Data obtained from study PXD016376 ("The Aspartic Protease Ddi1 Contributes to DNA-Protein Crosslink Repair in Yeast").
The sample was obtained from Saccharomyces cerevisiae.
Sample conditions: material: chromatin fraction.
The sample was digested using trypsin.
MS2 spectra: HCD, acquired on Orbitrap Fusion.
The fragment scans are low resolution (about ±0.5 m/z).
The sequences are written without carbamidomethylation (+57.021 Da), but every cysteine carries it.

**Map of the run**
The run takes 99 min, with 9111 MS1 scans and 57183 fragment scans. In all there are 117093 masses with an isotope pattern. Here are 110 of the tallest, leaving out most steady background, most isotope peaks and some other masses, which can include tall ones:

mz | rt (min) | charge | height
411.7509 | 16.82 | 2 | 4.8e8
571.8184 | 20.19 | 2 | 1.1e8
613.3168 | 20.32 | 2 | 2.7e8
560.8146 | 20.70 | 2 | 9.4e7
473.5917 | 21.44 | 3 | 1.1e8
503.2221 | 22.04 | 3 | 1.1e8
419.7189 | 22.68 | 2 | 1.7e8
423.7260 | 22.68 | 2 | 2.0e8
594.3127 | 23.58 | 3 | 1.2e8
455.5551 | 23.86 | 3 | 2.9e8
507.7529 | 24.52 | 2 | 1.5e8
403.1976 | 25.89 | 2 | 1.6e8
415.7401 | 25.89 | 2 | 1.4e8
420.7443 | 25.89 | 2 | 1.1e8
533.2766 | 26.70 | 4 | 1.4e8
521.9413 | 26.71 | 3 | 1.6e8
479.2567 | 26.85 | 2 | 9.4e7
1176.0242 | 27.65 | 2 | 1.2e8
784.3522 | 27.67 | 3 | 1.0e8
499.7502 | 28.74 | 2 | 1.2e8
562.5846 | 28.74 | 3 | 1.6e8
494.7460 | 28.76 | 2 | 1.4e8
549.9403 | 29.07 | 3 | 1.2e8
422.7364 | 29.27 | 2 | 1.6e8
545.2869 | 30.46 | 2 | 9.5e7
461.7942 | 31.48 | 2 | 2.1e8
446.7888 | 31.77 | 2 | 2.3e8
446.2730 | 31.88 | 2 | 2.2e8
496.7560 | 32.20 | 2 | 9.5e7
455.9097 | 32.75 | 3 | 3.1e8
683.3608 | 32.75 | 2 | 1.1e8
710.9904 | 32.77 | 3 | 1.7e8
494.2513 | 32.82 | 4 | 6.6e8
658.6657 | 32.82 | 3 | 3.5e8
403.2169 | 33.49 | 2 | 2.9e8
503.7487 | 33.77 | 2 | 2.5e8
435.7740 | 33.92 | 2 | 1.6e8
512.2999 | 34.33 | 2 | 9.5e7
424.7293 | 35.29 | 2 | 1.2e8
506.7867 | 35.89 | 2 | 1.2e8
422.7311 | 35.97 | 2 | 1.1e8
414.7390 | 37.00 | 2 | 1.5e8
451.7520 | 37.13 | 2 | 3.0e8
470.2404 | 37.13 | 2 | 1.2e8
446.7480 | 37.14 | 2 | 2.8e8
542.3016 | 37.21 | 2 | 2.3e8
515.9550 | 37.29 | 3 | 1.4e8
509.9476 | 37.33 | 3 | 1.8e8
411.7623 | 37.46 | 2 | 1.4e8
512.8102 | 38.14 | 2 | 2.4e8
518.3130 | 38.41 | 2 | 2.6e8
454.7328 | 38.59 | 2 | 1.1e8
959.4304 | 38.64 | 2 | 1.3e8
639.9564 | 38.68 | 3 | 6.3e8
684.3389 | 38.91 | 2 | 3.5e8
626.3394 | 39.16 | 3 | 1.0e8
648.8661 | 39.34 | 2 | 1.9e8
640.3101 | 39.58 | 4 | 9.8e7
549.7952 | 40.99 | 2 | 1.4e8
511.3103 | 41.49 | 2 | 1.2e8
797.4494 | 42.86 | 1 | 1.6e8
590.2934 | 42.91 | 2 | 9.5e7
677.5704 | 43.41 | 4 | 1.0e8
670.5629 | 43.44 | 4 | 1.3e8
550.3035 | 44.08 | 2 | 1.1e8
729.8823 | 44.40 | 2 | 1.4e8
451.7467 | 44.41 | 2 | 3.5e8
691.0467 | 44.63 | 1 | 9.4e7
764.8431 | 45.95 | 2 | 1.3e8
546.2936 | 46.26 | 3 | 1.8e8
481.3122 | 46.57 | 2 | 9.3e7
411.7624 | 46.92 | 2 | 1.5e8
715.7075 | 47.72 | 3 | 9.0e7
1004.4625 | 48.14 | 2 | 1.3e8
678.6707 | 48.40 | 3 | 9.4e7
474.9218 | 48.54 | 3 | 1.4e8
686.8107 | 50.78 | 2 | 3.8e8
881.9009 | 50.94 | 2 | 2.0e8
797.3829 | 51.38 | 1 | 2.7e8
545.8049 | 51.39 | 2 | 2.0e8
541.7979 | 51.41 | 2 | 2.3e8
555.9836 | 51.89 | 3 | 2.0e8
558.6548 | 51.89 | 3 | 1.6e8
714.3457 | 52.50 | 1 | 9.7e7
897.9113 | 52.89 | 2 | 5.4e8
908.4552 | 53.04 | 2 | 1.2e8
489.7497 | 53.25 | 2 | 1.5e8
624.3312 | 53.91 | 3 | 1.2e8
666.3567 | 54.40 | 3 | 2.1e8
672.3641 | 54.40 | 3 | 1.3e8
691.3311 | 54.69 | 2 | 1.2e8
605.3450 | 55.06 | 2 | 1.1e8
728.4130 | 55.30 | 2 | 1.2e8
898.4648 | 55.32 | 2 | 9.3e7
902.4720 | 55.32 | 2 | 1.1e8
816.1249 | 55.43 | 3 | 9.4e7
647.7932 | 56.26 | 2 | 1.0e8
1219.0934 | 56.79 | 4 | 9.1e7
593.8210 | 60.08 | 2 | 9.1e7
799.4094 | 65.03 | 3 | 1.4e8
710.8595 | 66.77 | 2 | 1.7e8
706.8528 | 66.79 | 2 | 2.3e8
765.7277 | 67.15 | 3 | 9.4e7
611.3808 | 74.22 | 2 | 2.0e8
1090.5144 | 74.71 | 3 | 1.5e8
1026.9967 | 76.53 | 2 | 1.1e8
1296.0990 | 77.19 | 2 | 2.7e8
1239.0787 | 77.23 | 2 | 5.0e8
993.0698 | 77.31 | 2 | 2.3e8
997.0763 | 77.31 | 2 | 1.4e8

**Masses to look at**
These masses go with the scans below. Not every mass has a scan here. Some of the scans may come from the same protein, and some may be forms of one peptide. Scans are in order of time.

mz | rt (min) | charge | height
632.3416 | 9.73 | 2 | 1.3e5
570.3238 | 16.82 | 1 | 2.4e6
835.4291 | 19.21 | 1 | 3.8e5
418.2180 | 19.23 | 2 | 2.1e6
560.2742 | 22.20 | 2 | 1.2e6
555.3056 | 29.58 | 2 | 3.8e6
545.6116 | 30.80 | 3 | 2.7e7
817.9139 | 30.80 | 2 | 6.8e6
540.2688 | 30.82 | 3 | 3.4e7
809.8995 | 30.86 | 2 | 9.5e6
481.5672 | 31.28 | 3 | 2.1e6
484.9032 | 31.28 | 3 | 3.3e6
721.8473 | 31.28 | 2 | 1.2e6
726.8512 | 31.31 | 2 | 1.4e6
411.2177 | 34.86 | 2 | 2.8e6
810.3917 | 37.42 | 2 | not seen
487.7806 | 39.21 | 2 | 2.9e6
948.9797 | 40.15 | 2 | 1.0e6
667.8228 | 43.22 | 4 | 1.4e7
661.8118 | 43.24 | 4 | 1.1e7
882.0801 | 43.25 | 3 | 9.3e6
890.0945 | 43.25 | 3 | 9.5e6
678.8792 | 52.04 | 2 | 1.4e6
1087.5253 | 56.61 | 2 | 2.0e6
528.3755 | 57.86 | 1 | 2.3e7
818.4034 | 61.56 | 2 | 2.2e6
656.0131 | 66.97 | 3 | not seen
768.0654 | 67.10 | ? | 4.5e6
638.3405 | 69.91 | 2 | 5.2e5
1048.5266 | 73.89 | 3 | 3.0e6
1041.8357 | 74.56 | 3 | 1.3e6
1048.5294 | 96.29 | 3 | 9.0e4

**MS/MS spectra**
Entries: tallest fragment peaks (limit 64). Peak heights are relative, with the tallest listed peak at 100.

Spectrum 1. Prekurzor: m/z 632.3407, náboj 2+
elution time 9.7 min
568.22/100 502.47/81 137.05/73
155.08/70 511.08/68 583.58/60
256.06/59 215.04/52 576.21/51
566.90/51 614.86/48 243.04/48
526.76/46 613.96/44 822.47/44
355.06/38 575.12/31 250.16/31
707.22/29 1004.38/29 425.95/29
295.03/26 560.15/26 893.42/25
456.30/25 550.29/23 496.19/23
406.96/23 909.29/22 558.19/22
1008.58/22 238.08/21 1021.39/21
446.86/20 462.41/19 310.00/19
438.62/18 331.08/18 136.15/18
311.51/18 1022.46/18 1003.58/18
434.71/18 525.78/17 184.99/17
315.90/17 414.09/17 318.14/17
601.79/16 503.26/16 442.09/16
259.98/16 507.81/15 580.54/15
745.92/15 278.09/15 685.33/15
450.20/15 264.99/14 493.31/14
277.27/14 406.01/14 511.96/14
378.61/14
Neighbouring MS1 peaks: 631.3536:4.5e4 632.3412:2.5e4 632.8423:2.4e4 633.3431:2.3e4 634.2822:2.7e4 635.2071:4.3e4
Annotation: 137.05 (y1-H2O), 155.08 (y1), 511.08 (y9 2+), 256.06 (y2), 215.04 (a2), 576.21 (y10 2+), 243.04 (b2), 822.47 (y7), 355.06 (y3), 707.22 (y6), 893.42 (y8), 456.30 (y4), 909.29 (b8), 1008.58 (b9), 238.08 (y2-H2O), 1021.39 (y9), 414.09 (a4), 442.09 (b4)
Top candidate: LEQADK[Label:13C(6)15N(2)]DTVTK[Label:13C(6)15N(2)] [99%]

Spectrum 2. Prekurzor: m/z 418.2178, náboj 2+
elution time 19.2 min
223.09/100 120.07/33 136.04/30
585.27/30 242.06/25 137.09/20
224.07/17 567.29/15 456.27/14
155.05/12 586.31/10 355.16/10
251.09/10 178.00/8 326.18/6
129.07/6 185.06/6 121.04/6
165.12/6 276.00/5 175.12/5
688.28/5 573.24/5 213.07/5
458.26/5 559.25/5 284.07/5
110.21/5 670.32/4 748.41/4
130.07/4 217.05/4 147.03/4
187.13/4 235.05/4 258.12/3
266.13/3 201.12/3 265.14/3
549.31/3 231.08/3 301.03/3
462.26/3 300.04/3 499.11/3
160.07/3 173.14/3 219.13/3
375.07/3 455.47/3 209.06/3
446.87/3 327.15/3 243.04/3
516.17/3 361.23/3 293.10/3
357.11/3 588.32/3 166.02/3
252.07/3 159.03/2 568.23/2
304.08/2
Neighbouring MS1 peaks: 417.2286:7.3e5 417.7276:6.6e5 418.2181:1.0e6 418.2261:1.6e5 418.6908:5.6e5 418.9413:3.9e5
Annotation: 223.09 (a2), 136.04 (imm(Y)), 585.27 (y5), 242.06 (y2), 567.29 (y5-H2O), 456.27 (y4), 155.05 (y1), 586.31 (y5 isotope), 355.16 (y3), 251.09 (b2), 748.41 (y6)
Top candidate: SYETLSK[Label:13C(6)15N(2)] [99%]

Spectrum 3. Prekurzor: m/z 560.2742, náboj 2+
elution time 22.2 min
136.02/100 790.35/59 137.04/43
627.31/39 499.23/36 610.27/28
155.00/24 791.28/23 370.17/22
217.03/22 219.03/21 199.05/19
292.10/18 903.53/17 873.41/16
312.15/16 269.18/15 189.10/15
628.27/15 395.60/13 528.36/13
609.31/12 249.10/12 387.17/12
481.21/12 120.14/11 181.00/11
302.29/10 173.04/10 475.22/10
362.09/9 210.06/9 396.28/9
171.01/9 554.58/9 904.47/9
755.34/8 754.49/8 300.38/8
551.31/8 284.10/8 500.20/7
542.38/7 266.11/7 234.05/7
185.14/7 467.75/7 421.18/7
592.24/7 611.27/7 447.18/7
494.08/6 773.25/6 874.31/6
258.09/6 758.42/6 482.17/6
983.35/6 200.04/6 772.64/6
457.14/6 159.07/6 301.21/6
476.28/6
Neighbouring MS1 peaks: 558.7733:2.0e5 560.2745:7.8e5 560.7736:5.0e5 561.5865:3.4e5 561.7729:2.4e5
Annotation: 136.02 (imm(Y)), 790.35 (y6), 627.31 (y5), 499.23 (y4), 610.27 (y5-NH3), 155.00 (y1), 791.28 (y6 isotope), 370.17 (y3), 217.03 (b2), 199.05 (b2-H2O), 903.53 (y7), 312.15 (b3-H2O), 269.18 (y2), 189.10 (a2), 628.27 (y5 isotope), 395.60 (y6 2+), 609.31 (y5-H2O), 481.21 (y4-H2O), 302.29 (a3), 475.22 (b4-H2O), 904.47 (y7 isotope), 551.31 (precursor-H2O 2+), 500.20 (y4 isotope), 611.27 (y5-NH3 isotope), 773.25 (y6-NH3)
Top candidate: ESLYQETNK[Label:13C(6)15N(2)] [99%]

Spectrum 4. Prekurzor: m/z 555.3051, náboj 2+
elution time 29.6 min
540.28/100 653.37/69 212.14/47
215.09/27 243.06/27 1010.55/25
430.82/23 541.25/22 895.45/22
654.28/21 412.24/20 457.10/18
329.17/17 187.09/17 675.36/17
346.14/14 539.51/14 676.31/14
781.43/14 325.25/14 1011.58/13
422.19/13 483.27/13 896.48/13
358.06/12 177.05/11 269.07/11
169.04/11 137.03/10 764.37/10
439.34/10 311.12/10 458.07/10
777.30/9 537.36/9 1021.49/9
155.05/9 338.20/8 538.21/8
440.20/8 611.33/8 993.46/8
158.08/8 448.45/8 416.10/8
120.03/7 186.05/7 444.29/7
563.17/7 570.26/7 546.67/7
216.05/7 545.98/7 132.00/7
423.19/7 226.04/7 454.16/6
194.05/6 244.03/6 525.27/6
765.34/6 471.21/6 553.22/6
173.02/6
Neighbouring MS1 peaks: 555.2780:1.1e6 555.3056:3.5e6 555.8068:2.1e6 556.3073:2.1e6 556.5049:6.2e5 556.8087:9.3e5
Annotation: 540.28 (y6), 653.37 (y7), 212.14 (y2), 215.09 (b2), 1010.55 (y10), 541.25 (y6 isotope), 895.45 (y9), 654.28 (y7 isotope), 412.24 (y4), 457.10 (b4), 329.17 (b3), 187.09 (a2), 781.43 (y8), 325.25 (y3), 1011.58 (y10 isotope), 483.27 (y5), 896.48 (y9 isotope), 137.03 (y1-H2O), 764.37 (y8-NH3), 311.12 (b3-H2O), 155.05 (y1), 993.46 (y10-NH3), 448.45 (y9 2+), 570.26 (b5), 194.05 (y2-H2O), 765.34 (y8-NH3 isotope), 553.22 (b5-NH3)
Top candidate: VDNQIGASIGK[Label:13C(6)15N(2)] [99%]

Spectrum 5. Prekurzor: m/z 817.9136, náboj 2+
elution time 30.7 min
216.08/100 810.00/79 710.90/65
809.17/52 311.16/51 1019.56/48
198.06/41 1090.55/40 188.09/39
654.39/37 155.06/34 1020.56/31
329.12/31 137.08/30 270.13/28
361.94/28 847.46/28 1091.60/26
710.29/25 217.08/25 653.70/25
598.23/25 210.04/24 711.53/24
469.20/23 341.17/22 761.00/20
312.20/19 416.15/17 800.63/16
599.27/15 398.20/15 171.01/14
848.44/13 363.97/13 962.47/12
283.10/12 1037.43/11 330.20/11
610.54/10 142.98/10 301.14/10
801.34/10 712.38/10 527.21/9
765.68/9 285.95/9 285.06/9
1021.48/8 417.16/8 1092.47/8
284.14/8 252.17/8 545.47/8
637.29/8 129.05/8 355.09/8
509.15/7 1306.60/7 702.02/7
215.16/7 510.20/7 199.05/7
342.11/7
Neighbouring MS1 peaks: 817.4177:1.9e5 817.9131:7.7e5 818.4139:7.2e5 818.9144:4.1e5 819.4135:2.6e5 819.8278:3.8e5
Annotation: 216.08 (b2), 809.17 (precursor-H2O 2+), 311.16 (b3-H2O), 1019.56 (y9), 198.06 (b2-H2O), 1090.55 (y10), 188.09 (a2), 155.06 (y1), 1020.56 (y9 isotope), 329.12 (b3), 137.08 (y1-H2O), 270.13 (y2), 847.46 (y7), 1091.60 (y10 isotope), 710.29 (y13 2+), 653.70 (y12 2+), 598.23 (y5 or b6-H2O), 469.20 (y4), 341.17 (y3), 761.00 (y14 2+), 416.15 (b4), 398.20 (b4-H2O), 848.44 (y7 isotope), 962.47 (y8), 1037.43 (b10), 610.54 (y11 2+), 301.14 (a3), 527.21 (b5-H2O), 252.17 (y2-H2O), 1306.60 (y12)
Top candidate: NTISEAGDK[Label:13C(6)15N(2)]LEQADK[Label:13C(6)15N(2)] [99%]

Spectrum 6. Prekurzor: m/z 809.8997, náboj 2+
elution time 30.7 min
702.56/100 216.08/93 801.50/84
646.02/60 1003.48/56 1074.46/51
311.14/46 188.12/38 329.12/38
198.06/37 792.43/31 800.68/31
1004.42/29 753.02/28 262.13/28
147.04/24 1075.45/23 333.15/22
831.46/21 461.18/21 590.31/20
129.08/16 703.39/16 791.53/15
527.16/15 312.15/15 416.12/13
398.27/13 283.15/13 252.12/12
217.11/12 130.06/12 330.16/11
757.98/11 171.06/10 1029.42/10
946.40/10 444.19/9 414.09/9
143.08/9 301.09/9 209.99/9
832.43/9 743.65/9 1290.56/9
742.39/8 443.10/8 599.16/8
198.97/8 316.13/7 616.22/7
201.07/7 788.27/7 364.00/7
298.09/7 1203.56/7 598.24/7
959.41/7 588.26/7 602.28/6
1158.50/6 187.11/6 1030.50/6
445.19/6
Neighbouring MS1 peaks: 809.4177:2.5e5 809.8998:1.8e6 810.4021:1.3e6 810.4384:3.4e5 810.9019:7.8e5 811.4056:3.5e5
Relative to scan 5, the neutral mass is about 16.03 Da lighter. Recurring here: that scan's b2, b3 and b4. Moved by the same mass, divided by the ion's charge: scan 5's y7 to 831.46, y8 to 946.40, y9 to 1003.48, y10 to 1074.46, y11 2+ to 602.28.
Annotation: 702.56 (y13 2+), 216.08 (b2), 646.02 (y12 2+), 1003.48 (y9), 1074.46 (y10), 311.14 (b3-H2O), 188.12 (a2), 329.12 (b3), 198.06 (b2-H2O), 800.68 (precursor-H2O 2+), 1004.42 (y9 isotope), 753.02 (y14 2+), 262.13 (y2), 147.04 (y1), 1075.45 (y10 isotope), 333.15 (y3), 831.46 (y7), 461.18 (y4), 590.31 (y5), 129.08 (y1-H2O), 703.39 (y6), 527.16 (b5-H2O), 416.12 (b4), 398.27 (b4-H2O), 1029.42 (b10), 946.40 (y8), 444.19 (y4-NH3), 301.09 (a3), 832.43 (y7 isotope), 1290.56 (y12), 443.10 (y4-H2O), 599.16 (b6-NH3), 316.13 (y3-NH3), 616.22 (b6), 788.27 (b8), 1203.56 (y11), 598.24 (b6-H2O), 588.26 (a6), 602.28 (y11 2+), 1158.50 (b11), 1030.50 (b10 isotope)
Top candidate: NTISEAGDKLEQADK [99%]

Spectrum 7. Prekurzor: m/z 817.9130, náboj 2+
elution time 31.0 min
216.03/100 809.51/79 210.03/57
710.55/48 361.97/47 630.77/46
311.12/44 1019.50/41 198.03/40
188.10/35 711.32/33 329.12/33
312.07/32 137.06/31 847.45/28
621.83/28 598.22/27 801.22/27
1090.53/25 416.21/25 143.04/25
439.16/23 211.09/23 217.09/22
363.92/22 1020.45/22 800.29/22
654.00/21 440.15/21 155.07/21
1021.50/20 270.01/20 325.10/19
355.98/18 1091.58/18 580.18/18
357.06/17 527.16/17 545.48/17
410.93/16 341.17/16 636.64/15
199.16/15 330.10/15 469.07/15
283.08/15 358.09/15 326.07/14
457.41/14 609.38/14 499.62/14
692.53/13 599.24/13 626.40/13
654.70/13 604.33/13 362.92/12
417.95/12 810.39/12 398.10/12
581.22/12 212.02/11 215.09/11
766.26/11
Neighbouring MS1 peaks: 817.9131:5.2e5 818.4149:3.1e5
The same precursor as scan 5 and at about the same time. Shared peaks include that scan's y2, y3, y4, y7, y9, y10, y12 2+ and y13 2+.
Annotation: 216.03 (b2), 710.55 (y13 2+), 311.12 (b3-H2O), 1019.50 (y9), 198.03 (b2-H2O), 188.10 (a2), 329.12 (b3), 137.06 (y1-H2O), 847.45 (y7), 598.22 (y5 or b6-H2O), 1090.53 (y10), 416.21 (b4), 654.00 (y12 2+), 155.07 (y1), 270.01 (y2), 1091.58 (y10 isotope), 527.16 (b5-H2O), 341.17 (y3), 469.07 (y4), 398.10 (b4-H2O)
Top candidate: NTISEAGDK[Label:13C(6)15N(2)]LEQADK[Label:13C(6)15N(2)] [99%]

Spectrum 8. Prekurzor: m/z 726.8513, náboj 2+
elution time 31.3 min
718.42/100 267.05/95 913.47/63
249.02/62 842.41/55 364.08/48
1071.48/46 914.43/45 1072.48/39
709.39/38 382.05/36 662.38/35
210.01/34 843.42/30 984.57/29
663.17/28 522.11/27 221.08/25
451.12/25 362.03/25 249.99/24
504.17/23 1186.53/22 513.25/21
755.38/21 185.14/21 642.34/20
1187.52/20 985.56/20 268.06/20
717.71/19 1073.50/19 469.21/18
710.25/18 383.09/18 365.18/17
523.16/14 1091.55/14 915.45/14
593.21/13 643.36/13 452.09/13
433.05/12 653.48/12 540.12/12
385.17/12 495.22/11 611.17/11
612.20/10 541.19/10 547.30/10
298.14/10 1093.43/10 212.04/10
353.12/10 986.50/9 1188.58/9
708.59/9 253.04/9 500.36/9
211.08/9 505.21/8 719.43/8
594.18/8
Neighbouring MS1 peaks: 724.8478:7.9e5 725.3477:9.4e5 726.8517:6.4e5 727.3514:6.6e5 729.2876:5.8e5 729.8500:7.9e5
Annotation: 267.05 (b2), 913.47 (y8), 249.02 (b2-H2O), 842.41 (y7), 364.08 (b3-H2O), 1071.48 (y10), 914.43 (y8 isotope), 1072.48 (y10 isotope), 382.05 (b3), 662.38 (y12 2+), 843.42 (y7 isotope), 984.57 (y9), 522.11 (b5-H2O), 451.12 (b4-H2O), 1186.53 (y11), 513.25 (y4), 755.38 (y6), 185.14 (y1), 642.34 (y5), 1187.52 (y11 isotope), 985.56 (y9 isotope), 717.71 (precursor-H2O 2+), 469.21 (b4), 365.18 (b3-H2O isotope), 593.21 (b6-H2O), 540.12 (b5), 385.17 (y3), 495.22 (y4-H2O), 611.17 (b6), 298.14 (y2)
Top candidate: EHDSAASLEQSLR[Label:13C(6)15N(4)] [99%]

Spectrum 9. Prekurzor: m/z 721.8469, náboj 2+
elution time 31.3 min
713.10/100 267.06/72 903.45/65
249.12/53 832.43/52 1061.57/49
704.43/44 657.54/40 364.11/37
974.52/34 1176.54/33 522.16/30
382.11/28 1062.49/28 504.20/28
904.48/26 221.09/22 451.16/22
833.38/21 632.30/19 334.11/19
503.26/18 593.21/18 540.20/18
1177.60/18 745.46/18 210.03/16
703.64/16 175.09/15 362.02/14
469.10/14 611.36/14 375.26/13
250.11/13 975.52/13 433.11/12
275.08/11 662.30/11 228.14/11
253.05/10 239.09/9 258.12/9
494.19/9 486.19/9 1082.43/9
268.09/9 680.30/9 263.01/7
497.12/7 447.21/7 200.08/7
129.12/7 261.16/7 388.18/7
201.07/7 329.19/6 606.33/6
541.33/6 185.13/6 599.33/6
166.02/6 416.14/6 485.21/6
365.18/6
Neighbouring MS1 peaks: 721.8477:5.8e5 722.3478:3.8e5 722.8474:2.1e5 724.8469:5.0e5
Compared with scan 8, the neutral mass is about 10.01 Da lighter. Shared peaks include that scan's b2, b3, b4, b5 and b6. Shifted by that mass: that scan's y1 to 175.09, y3 to 375.26, y4 to 503.26, y5 to 632.30, y6 to 745.46.
Annotation: 713.10 (precursor-H2O 2+), 267.06 (b2), 903.45 (y8), 249.12 (b2-H2O), 832.43 (y7), 1061.57 (y10), 657.54 (y12 2+), 364.11 (b3-H2O), 974.52 (y9), 1176.54 (y11), 522.16 (b5-H2O), 382.11 (b3), 1062.49 (y10 isotope), 904.48 (y8 isotope), 451.16 (b4-H2O), 833.38 (y7 isotope), 632.30 (y5), 503.26 (y4), 593.21 (b6-H2O), 540.20 (b5), 1177.60 (y11 isotope), 745.46 (y6), 175.09 (y1), 469.10 (b4), 611.36 (b6), 375.26 (y3), 975.52 (y9 isotope), 239.09 (a2), 486.19 (y4-NH3), 680.30 (b7-H2O), 541.33 (b5 isotope), 485.21 (y4-H2O), 365.18 (b3-H2O isotope)
Top candidate: EHDSAASLEQSLR [99%]

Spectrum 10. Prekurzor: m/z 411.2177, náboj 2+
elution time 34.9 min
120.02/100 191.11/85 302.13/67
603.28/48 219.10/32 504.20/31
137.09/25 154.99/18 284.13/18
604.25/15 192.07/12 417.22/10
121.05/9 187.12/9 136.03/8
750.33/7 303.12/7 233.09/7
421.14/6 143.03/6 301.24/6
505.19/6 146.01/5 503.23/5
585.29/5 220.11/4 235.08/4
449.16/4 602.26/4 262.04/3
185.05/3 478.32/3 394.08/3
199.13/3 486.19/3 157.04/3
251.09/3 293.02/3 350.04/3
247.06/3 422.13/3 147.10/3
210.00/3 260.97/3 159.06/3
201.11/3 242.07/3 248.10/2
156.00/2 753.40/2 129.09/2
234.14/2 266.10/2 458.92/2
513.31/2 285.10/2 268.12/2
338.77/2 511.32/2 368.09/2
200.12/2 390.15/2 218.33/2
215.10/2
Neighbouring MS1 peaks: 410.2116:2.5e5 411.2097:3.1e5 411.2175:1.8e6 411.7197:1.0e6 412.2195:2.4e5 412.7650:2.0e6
Annotation: 120.02 (imm(F)), 191.11 (a2), 302.13 (y2), 603.28 (y5), 219.10 (b2), 504.20 (y4), 137.09 (y1-H2O), 154.99 (y1), 284.13 (y2-H2O), 604.25 (y5 isotope), 417.22 (y3), 750.33 (y6), 505.19 (y4 isotope), 585.29 (y5-H2O), 486.19 (y4-H2O), 201.11 (b2-H2O)
Top candidate: AFVSDFK[Label:13C(6)15N(2)] [99%]

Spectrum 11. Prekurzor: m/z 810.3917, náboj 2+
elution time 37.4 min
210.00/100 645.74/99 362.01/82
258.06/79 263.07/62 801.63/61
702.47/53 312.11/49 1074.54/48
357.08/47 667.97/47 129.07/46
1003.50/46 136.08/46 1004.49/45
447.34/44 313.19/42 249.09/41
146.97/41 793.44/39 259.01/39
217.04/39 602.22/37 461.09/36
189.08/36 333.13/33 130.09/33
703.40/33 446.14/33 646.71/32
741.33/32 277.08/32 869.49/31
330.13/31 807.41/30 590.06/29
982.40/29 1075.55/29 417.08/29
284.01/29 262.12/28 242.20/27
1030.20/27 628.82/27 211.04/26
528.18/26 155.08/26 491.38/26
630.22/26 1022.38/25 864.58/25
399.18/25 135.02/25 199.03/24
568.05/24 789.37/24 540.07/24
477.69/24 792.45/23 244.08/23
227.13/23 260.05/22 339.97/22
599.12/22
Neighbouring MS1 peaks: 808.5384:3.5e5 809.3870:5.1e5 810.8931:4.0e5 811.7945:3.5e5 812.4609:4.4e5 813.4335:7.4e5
Relative to scan 6, this peptide measures about 0.98 Da heavier. The peaks in common include that scan's y2, y3, y4, y9, y10, y11 2+, y12 2+ and y13 2+.
Annotation: 645.74 (y12 2+), 801.63 (precursor-H2O 2+), 702.47 (y13 2+), 312.11 (b3-H2O), 1074.54 (y10), 129.07 (y1-H2O), 1003.50 (y9), 146.97 (y1), 217.04 (b2), 602.22 (y11 2+), 461.09 (y4), 189.08 (a2), 333.13 (y3), 330.13 (b3), 1075.55 (y10 isotope), 417.08 (b4), 262.12 (y2), 528.18 (b5-H2O), 399.18 (b4-H2O), 199.03 (b2-H2O), 789.37 (b8), 244.08 (y2-H2O)
Top candidate: N[Deamidated]TISEAGDKLEQADK [98%]

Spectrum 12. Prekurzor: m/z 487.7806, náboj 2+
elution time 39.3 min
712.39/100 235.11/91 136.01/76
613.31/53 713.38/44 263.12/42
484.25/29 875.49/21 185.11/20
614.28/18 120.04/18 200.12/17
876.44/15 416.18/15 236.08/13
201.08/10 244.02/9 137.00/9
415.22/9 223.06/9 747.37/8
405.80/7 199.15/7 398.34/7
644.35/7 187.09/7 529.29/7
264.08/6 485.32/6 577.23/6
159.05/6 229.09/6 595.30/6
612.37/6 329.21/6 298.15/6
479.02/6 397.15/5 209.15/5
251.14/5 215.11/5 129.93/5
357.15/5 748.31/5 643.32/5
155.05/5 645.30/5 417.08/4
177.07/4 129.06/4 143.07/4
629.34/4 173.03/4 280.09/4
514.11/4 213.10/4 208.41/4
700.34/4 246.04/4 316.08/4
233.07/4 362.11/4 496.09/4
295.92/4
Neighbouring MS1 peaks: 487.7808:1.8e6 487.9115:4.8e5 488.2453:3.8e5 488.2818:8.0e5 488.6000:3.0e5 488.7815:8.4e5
Annotation: 712.39 (y6), 235.11 (a2), 136.01 (imm(Y)), 613.31 (y5), 713.38 (y6 isotope), 263.12 (b2), 484.25 (y4), 875.49 (y7), 185.11 (y1), 614.28 (y5 isotope), 485.32 (y4 isotope), 595.30 (y5-H2O), 298.15 (y2), 362.11 (b3)
Top candidate: VYVESVLR[Label:13C(6)15N(4)] [99%]

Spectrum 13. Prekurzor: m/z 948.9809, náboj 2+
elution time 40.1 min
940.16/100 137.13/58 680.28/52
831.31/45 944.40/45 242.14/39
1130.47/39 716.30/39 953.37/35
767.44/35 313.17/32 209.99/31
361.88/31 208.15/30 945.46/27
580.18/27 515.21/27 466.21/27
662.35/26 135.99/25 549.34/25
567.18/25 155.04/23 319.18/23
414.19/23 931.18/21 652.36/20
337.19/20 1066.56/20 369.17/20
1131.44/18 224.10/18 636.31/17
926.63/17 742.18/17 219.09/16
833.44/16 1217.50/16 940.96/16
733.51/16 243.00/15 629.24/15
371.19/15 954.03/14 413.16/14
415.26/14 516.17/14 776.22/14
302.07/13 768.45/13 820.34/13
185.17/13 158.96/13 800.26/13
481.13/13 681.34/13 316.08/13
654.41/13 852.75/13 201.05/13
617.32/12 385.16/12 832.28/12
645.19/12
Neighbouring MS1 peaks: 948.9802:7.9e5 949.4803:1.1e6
Annotation: 940.16 (precursor-H2O 2+), 137.13 (y1-H2O), 680.28 (b6), 831.31 (y8), 944.40 (y9), 242.14 (y2), 1130.47 (y10), 716.30 (y7), 953.37 (b8), 767.44 (b7), 313.17 (y3), 208.15 (b2), 945.46 (y9 isotope), 515.21 (y5), 466.21 (b4), 662.35 (b6-H2O), 567.18 (b5), 155.04 (y1), 319.18 (b3-H2O), 414.19 (y4), 652.36 (a6), 337.19 (b3), 1066.56 (b9), 1131.44 (y10 isotope), 224.10 (y2-H2O), 1217.50 (y11), 629.24 (y6), 768.45 (b7 isotope), 158.96 (imm(W)), 681.34 (b6 isotope), 832.28 (y8 isotope)
Top candidate: K[Label:13C(6)15N(2)]AEETISWLDSNTTASK[Label:13C(6)15N(2)] [99%]

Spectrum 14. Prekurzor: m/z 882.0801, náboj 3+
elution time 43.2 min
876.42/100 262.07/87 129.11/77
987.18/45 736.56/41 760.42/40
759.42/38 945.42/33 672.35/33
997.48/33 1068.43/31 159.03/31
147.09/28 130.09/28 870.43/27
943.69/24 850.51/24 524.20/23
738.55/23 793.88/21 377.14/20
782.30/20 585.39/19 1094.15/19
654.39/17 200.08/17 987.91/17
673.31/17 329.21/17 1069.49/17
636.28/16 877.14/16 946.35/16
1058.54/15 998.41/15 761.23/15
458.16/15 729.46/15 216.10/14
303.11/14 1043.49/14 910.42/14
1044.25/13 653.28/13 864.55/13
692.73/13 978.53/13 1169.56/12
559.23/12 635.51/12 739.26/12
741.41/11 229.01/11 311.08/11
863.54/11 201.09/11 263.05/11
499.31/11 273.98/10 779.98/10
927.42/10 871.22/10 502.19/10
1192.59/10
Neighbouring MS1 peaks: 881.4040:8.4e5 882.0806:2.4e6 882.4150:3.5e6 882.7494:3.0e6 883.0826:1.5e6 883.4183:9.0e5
Annotation: 876.42 (precursor-H2O 3+), 262.07 (y2), 129.11 (y1-H2O), 987.18 (y17 2+), 736.56 (y13 2+), 759.42 (b7), 945.42 (b8), 672.35 (b6), 997.48 (y8), 1068.43 (y9), 159.03 (imm(W)), 147.09 (y1), 943.69 (y16 2+), 850.51 (y15 2+), 524.20 (y4), 738.55 (b13 2+), 793.88 (y14 2+), 377.14 (y3), 782.30 (y6), 585.39 (y10 2+), 1094.15 (y19 2+), 654.39 (b6-H2O), 200.08 (b2), 673.31 (b6 isotope), 329.21 (b3), 1069.49 (y9 isotope), 636.28 (y11 2+ or y5-NH3), 946.35 (b8 isotope), 1058.54 (b9), 998.41 (y8 isotope), 458.16 (b4), 729.46 (b13-H2O 2+), 1043.49 (y18 2+), 910.42 (y7), 653.28 (y5), 692.73 (y12 2+), 1169.56 (y10), 559.23 (b5), 741.41 (b7-H2O), 311.08 (b3-H2O), 499.31 (y8 2+), 779.98 (b14-H2O 2+), 927.42 (b8-H2O)
Top candidate: KAEETISWLDSNTTASKEEFDDK [99%]

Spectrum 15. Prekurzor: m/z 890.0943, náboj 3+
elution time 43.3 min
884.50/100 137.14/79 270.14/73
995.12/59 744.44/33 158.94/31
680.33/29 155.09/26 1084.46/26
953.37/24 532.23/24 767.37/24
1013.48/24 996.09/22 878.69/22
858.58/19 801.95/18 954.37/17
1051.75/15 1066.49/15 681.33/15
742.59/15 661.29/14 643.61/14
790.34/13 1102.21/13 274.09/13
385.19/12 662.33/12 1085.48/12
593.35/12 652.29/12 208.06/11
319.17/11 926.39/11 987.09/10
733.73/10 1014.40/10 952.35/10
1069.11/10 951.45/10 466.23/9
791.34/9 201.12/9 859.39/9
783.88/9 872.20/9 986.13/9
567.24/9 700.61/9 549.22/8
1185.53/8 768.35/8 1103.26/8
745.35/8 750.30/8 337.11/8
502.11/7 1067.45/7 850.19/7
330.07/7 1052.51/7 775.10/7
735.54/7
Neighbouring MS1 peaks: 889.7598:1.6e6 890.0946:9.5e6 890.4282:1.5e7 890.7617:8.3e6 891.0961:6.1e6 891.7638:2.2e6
Compared with scan 13, the neutral mass is about 771.31 Da heavier. Recurring here: scan 13's b3, b4, b5, b6, b7, b8, b9 and y1. Shifted by that mass: scan 13's y2 to 1013.48 (y8 here), y3 to 1084.46 (y9 here), y4 to 1185.53 (y10 here).
Annotation: 137.14 (y1-H2O), 270.14 (y2), 995.12 (y17 2+), 744.44 (y13 2+), 158.94 (imm(W)), 680.33 (b6), 155.09 (y1), 1084.46 (y9), 953.37 (b8), 532.23 (y4), 767.37 (b7), 1013.48 (y8), 858.58 (y15 2+), 801.95 (y14 2+), 954.37 (b8 isotope), 1051.75 (y18 2+), 1066.49 (b9), 681.33 (b6 isotope), 742.59 (b13 2+), 661.29 (y5), 790.34 (y6), 1102.21 (y19 2+), 385.19 (y3), 1085.48 (y9 isotope), 593.35 (y10 2+), 208.06 (b2), 319.17 (b3-H2O), 926.39 (y7), 1014.40 (y8 isotope), 1069.11 (b19 2+), 951.45 (y16 2+), 466.23 (b4), 783.88 (b14-H2O 2+), 872.20 (b16 2+), 567.24 (b5), 549.22 (b5-H2O), 1185.53 (y10), 768.35 (b7 isotope), 750.30 (b7-NH3), 337.11 (b3), 735.54 (y13-H2O 2+)
Top candidate: K[Label:13C(6)15N(2)]AEETISWLDSNTTASK[Label:13C(6)15N(2)]EEFDDK[Label:13C(6)15N(2)] [99%]

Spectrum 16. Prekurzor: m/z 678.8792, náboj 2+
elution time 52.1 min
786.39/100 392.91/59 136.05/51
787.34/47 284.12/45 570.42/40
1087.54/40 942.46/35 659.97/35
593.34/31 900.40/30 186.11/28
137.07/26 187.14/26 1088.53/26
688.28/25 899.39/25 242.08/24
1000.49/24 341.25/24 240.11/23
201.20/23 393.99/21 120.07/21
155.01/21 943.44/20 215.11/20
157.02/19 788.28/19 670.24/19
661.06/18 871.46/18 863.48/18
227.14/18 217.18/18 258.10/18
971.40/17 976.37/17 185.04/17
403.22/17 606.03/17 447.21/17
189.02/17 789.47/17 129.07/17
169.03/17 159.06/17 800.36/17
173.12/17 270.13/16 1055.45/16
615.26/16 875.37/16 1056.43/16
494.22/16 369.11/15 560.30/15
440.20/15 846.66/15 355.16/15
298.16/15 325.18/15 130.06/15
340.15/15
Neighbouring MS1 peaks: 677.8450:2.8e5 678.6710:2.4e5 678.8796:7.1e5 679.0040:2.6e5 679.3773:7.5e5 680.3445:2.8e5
Annotation: 136.05 (imm(Y)), 284.12 (b3-H2O), 942.46 (y9), 242.08 (y2), 943.44 (y9 isotope), 871.46 (y8), 185.04 (y1), 189.02 (b2), 800.36 (y7), 1055.45 (y10), 615.26 (y5)
Top candidate: TSILAAANPLYGR[Label:13C(6)15N(4)] [90%]

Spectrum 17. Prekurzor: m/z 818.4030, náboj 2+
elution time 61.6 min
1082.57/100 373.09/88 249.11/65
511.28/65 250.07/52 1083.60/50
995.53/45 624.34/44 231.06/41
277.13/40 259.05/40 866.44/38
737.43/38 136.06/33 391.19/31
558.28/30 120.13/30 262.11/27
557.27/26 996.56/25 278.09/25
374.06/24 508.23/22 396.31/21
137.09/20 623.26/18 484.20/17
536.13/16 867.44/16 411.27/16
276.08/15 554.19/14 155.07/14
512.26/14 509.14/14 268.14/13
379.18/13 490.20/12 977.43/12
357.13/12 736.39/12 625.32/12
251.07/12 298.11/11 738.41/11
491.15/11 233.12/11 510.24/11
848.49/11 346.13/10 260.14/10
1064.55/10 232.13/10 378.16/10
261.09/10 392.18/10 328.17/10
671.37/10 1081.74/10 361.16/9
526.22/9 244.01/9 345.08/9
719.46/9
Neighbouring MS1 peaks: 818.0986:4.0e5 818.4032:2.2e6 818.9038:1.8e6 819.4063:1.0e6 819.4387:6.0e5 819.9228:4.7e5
Annotation: 1082.57 (y9), 373.09 (b3-H2O), 249.11 (a2), 511.28 (y4), 1083.60 (y9 isotope), 995.53 (y8), 624.34 (y5), 277.13 (b2), 259.05 (b2-H2O), 866.44 (y7), 737.43 (y6), 136.06 (imm(Y)), 391.19 (b3), 120.13 (imm(F)), 996.56 (y8 isotope), 396.31 (y3), 623.26 (b5-H2O), 536.13 (b4-H2O), 867.44 (y7 isotope), 554.19 (b4), 155.07 (y1), 512.26 (y4 isotope), 268.14 (y2), 625.32 (y5 isotope), 738.41 (y6 isotope), 848.49 (y7-H2O), 1064.55 (y9-H2O), 378.16 (y3-H2O), 392.18 (b3 isotope), 526.22 (a4), 719.46 (y6-H2O)
Top candidate: EFNYSEELIDQLK[Label:13C(6)15N(2)] [99%]

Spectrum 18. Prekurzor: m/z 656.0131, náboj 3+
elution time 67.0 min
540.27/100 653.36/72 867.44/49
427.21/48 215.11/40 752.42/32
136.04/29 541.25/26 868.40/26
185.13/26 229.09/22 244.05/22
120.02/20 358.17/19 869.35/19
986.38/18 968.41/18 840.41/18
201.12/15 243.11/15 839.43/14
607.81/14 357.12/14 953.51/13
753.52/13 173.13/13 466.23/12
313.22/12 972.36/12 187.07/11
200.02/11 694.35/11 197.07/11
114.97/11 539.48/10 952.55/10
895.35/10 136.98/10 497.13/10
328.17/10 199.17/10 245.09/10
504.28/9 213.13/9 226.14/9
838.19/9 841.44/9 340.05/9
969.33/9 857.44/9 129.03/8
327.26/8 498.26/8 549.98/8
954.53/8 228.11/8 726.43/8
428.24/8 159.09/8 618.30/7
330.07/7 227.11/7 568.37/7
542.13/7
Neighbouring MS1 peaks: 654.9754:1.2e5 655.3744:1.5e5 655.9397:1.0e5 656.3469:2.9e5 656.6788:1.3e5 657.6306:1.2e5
Annotation: 540.27 (y4), 653.36 (y5), 867.44 (y7), 427.21 (y3), 215.11 (a2), 752.42 (y6), 136.04 (imm(Y)), 541.25 (y4 isotope), 868.40 (y7 isotope), 185.13 (y1), 358.17 (b3), 986.38 (b8), 968.41 (b8-H2O), 243.11 (b2), 607.81 (b10 2+), 753.52 (y6 isotope), 313.22 (y2), 969.33 (b8-H2O isotope), 327.26 (y5 2+), 428.24 (y3 isotope), 330.07 (a3)
Top candidate: EIDYK[Label:13C(6)15N(2)]DDVLDVILNQR[Label:13C(6)15N(4)] [99%]

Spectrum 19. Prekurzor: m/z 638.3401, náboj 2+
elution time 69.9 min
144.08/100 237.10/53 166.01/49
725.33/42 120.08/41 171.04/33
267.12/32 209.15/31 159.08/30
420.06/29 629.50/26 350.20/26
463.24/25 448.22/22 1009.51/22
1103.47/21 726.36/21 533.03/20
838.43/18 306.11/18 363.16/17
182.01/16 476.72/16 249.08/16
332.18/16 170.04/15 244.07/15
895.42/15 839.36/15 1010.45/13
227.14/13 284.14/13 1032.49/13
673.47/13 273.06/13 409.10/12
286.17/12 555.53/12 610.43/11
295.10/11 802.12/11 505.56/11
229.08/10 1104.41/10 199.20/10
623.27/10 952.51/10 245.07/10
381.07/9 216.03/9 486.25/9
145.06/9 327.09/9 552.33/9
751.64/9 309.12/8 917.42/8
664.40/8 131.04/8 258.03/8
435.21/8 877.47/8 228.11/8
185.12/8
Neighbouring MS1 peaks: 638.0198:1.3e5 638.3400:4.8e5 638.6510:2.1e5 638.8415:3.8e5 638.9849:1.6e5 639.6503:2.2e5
Annotation: 237.10 (b2), 166.01 (y1), 725.33 (b6), 120.08 (imm(F)), 267.12 (y2), 209.15 (a2), 629.50 (precursor-H2O 2+), 350.20 (b3), 463.24 (b4), 1009.51 (b10), 726.36 (b6 isotope), 838.43 (b7), 306.11 (y3-H2O), 363.16 (y4-H2O or b6 2+), 249.08 (y2-H2O), 332.18 (b3-H2O), 895.42 (b8), 1010.45 (b10 isotope), 610.43 (b5), 952.51 (b9), 381.07 (y4), 435.21 (a4), 877.47 (b8-H2O)
Top candidate: HVLIFDLGGGTF [99%]

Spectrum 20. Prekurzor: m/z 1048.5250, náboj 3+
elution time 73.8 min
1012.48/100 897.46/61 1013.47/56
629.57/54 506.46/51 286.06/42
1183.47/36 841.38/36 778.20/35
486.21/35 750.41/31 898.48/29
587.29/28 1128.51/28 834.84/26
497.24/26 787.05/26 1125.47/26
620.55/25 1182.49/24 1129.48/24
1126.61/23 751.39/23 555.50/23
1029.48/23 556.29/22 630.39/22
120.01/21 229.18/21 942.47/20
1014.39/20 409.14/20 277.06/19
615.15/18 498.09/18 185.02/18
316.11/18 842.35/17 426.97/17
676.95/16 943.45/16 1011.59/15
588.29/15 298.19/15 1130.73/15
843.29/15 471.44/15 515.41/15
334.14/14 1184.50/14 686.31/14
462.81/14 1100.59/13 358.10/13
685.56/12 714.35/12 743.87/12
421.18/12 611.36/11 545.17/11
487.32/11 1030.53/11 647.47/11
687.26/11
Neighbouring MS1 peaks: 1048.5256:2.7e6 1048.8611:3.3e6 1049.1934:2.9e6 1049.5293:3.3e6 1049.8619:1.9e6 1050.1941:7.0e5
Annotation: 1012.48 (y8), 897.46 (y7), 1013.47 (y8 isotope), 629.57 (b12 2+), 286.06 (y2), 841.38 (b8), 486.21 (y4), 750.41 (y6), 898.48 (y7 isotope), 587.29 (y5), 1128.51 (b11), 787.05 (b15 2+), 1125.47 (y9), 1182.49 (y10), 1129.48 (b11 isotope), 1126.61 (y9 isotope), 1029.48 (b10), 120.01 (imm(F)), 942.47 (b9), 185.02 (y1), 842.35 (b8 isotope), 515.41 (b10 2+), 1100.59 (a11), 743.87 (b14 2+), 421.18 (b8 2+), 487.32 (y4 isotope), 1030.53 (b10 isotope)
Top candidate: R[Label:13C(6)15N(4)]TLSSSAQTSVEIDSLFEGIDFYTSITR[Label:13C(6)15N(4)] [99%]

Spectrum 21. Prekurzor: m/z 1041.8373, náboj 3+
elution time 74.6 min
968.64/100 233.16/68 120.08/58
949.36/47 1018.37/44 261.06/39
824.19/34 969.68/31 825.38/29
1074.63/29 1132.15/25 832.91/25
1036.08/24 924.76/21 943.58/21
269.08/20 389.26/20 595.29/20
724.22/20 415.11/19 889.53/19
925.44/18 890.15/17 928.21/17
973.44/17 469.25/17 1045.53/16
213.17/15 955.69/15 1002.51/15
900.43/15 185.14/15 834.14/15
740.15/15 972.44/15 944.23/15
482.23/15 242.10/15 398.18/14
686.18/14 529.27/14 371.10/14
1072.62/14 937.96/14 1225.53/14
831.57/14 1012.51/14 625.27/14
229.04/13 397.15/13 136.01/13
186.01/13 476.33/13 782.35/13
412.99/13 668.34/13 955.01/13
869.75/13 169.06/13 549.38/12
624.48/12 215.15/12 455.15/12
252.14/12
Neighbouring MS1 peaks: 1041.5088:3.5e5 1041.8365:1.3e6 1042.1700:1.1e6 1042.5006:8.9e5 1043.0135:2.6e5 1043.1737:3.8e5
Annotation: 968.64 (y16 2+), 233.16 (a2), 120.08 (imm(F)), 1018.37 (y17 2+), 261.06 (b2), 1074.63 (y18 2+), 1132.15 (y19 2+), 832.91 (y13 2+), 1036.08 (precursor-H2O 3+), 389.26 (b3), 595.29 (y4), 724.22 (y5), 889.53 (y14 2+), 925.44 (y15 2+), 972.44 (y7), 482.23 (y3), 529.27 (b5-H2O), 371.10 (b3-H2O), 1225.53 (y21 2+)
Top candidate: FLQGTQADDLVSAIQQNANHFTELFCR [99%]

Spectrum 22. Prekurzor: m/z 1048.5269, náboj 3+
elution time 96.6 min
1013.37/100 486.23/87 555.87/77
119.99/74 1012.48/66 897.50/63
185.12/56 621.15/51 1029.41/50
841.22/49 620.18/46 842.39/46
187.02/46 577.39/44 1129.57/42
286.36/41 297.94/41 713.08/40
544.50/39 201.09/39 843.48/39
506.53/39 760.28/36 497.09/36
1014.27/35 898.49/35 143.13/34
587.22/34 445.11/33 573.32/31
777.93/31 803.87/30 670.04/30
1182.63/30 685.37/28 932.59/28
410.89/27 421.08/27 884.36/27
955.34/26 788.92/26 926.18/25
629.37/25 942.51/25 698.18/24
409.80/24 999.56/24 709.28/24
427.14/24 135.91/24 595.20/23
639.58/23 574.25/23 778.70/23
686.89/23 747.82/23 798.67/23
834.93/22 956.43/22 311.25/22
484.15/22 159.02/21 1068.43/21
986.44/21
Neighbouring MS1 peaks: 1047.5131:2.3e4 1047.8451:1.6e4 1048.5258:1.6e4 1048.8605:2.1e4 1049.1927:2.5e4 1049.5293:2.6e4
The same precursor as scan 20, but 23 min later. Recurring here: scan 20's b12 2+, y1, y2, y4, y5, y7, y8 and y10.
Annotation: 486.23 (y4), 119.99 (imm(F)), 1012.48 (y8), 897.50 (y7), 185.12 (y1), 1029.41 (b10), 841.22 (b8), 286.36 (y2), 898.49 (y7 isotope), 587.22 (y5), 1182.63 (y10), 685.37 (a7), 421.08 (b8 2+), 629.37 (b12 2+), 942.51 (b9), 999.56 (y17-H2O 2+), 135.91 (imm(Y))
Top candidate: R[Label:13C(6)15N(4)]TLSSSAQTSVEIDSLFEGIDFYTSITR[Label:13C(6)15N(4)] [99%]

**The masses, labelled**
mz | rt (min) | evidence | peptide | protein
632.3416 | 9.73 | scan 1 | LEQADK[Label:13C(6)15N(2)]DTVTK[Label:13C(6)15N(2)] | SSA1
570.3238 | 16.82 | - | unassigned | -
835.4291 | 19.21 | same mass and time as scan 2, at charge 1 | SYETLSK[Label:13C(6)15N(2)] | VMA5
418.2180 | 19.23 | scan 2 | SYETLSK[Label:13C(6)15N(2)] | VMA5
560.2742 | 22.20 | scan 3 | ESLYQETNK[Label:13C(6)15N(2)] | MCM7
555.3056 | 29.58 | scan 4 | VDNQIGASIGK[Label:13C(6)15N(2)] | VMA5
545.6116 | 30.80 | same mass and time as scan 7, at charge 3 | NTISEAGDK[Label:13C(6)15N(2)]LEQADK[Label:13C(6)15N(2)] | SSA1 (or a close relative)
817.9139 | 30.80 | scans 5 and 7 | NTISEAGDK[Label:13C(6)15N(2)]LEQADK[Label:13C(6)15N(2)] | SSA1 (or a close relative)
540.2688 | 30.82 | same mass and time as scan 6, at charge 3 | NTISEAGDKLEQADK | SSA1 (or a close relative)
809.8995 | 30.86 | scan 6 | NTISEAGDKLEQADK | SSA1 (or a close relative)
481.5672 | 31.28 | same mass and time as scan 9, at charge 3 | EHDSAASLEQSLR | VMA5
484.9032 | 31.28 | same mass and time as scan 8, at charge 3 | EHDSAASLEQSLR[Label:13C(6)15N(4)] | VMA5
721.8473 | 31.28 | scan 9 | EHDSAASLEQSLR | VMA5
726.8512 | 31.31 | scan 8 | EHDSAASLEQSLR[Label:13C(6)15N(4)] | VMA5
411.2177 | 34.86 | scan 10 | AFVSDFK[Label:13C(6)15N(2)] | VMA5
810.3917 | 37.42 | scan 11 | N[Deamidated]TISEAGDKLEQADK | SSA1 (or a close relative)
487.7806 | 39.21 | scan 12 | VYVESVLR[Label:13C(6)15N(4)] | VMA5
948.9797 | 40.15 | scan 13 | K[Label:13C(6)15N(2)]AEETISWLDSNTTASK[Label:13C(6)15N(2)] | SSA1
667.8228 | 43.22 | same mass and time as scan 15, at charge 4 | K[Label:13C(6)15N(2)]AEETISWLDSNTTASK[Label:13C(6)15N(2)]EEFDDK[Label:13C(6)15N(2)] | SSA1
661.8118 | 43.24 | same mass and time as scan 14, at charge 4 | KAEETISWLDSNTTASKEEFDDK | SSA1
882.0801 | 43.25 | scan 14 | KAEETISWLDSNTTASKEEFDDK | SSA1
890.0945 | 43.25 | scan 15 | K[Label:13C(6)15N(2)]AEETISWLDSNTTASK[Label:13C(6)15N(2)]EEFDDK[Label:13C(6)15N(2)] | SSA1
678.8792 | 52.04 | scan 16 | TSILAAANPLYGR[Label:13C(6)15N(4)] | MCM7
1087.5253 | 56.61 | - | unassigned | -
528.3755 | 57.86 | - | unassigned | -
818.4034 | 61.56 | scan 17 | EFNYSEELIDQLK[Label:13C(6)15N(2)] | VMA5
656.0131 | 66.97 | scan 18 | EIDYK[Label:13C(6)15N(2)]DDVLDVILNQR[Label:13C(6)15N(4)] | MCM7
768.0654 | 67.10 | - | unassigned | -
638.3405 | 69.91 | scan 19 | HVLIFDLGGGTF | SSA1 (or a close relative)
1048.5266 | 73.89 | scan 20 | R[Label:13C(6)15N(4)]TLSSSAQTSVEIDSLFEGIDFYTSITR[Label:13C(6)15N(4)] | SSA1 (or a close relative)
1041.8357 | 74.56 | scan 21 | FLQGTQADDLVSAIQQNANHFTELFCR | MCM7
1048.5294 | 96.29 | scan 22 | R[Label:13C(6)15N(4)]TLSSSAQTSVEIDSLFEGIDFYTSITR[Label:13C(6)15N(4)] | SSA1 (or a close relative)

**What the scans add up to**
- Scans 1, 5, 6, 7, 11, 13, 14, 15, 19, 20 and 22: 6 peptides of Heat shock protein SSA1 (SSA1, P10591). These scans cover residues 191-202, 269-296 and 548-590 of its 642 residues. 3 of the peptides could also come from a close relative.
- Scans 2, 4, 8, 9, 10, 12 and 17: 6 peptides of V-type proton ATPase subunit C (VMA5, P31412). These scans cover residues 43-49, 71-81, 209-215, 259-271, 273-285 and 311-318 of its 392 residues.
- Scans 3, 16, 18 and 21: 4 peptides of DNA replication licensing factor MCM7 (MCM7, P38132). These scans cover residues 93-119, 131-146, 561-573 and 725-733 of its 845 residues.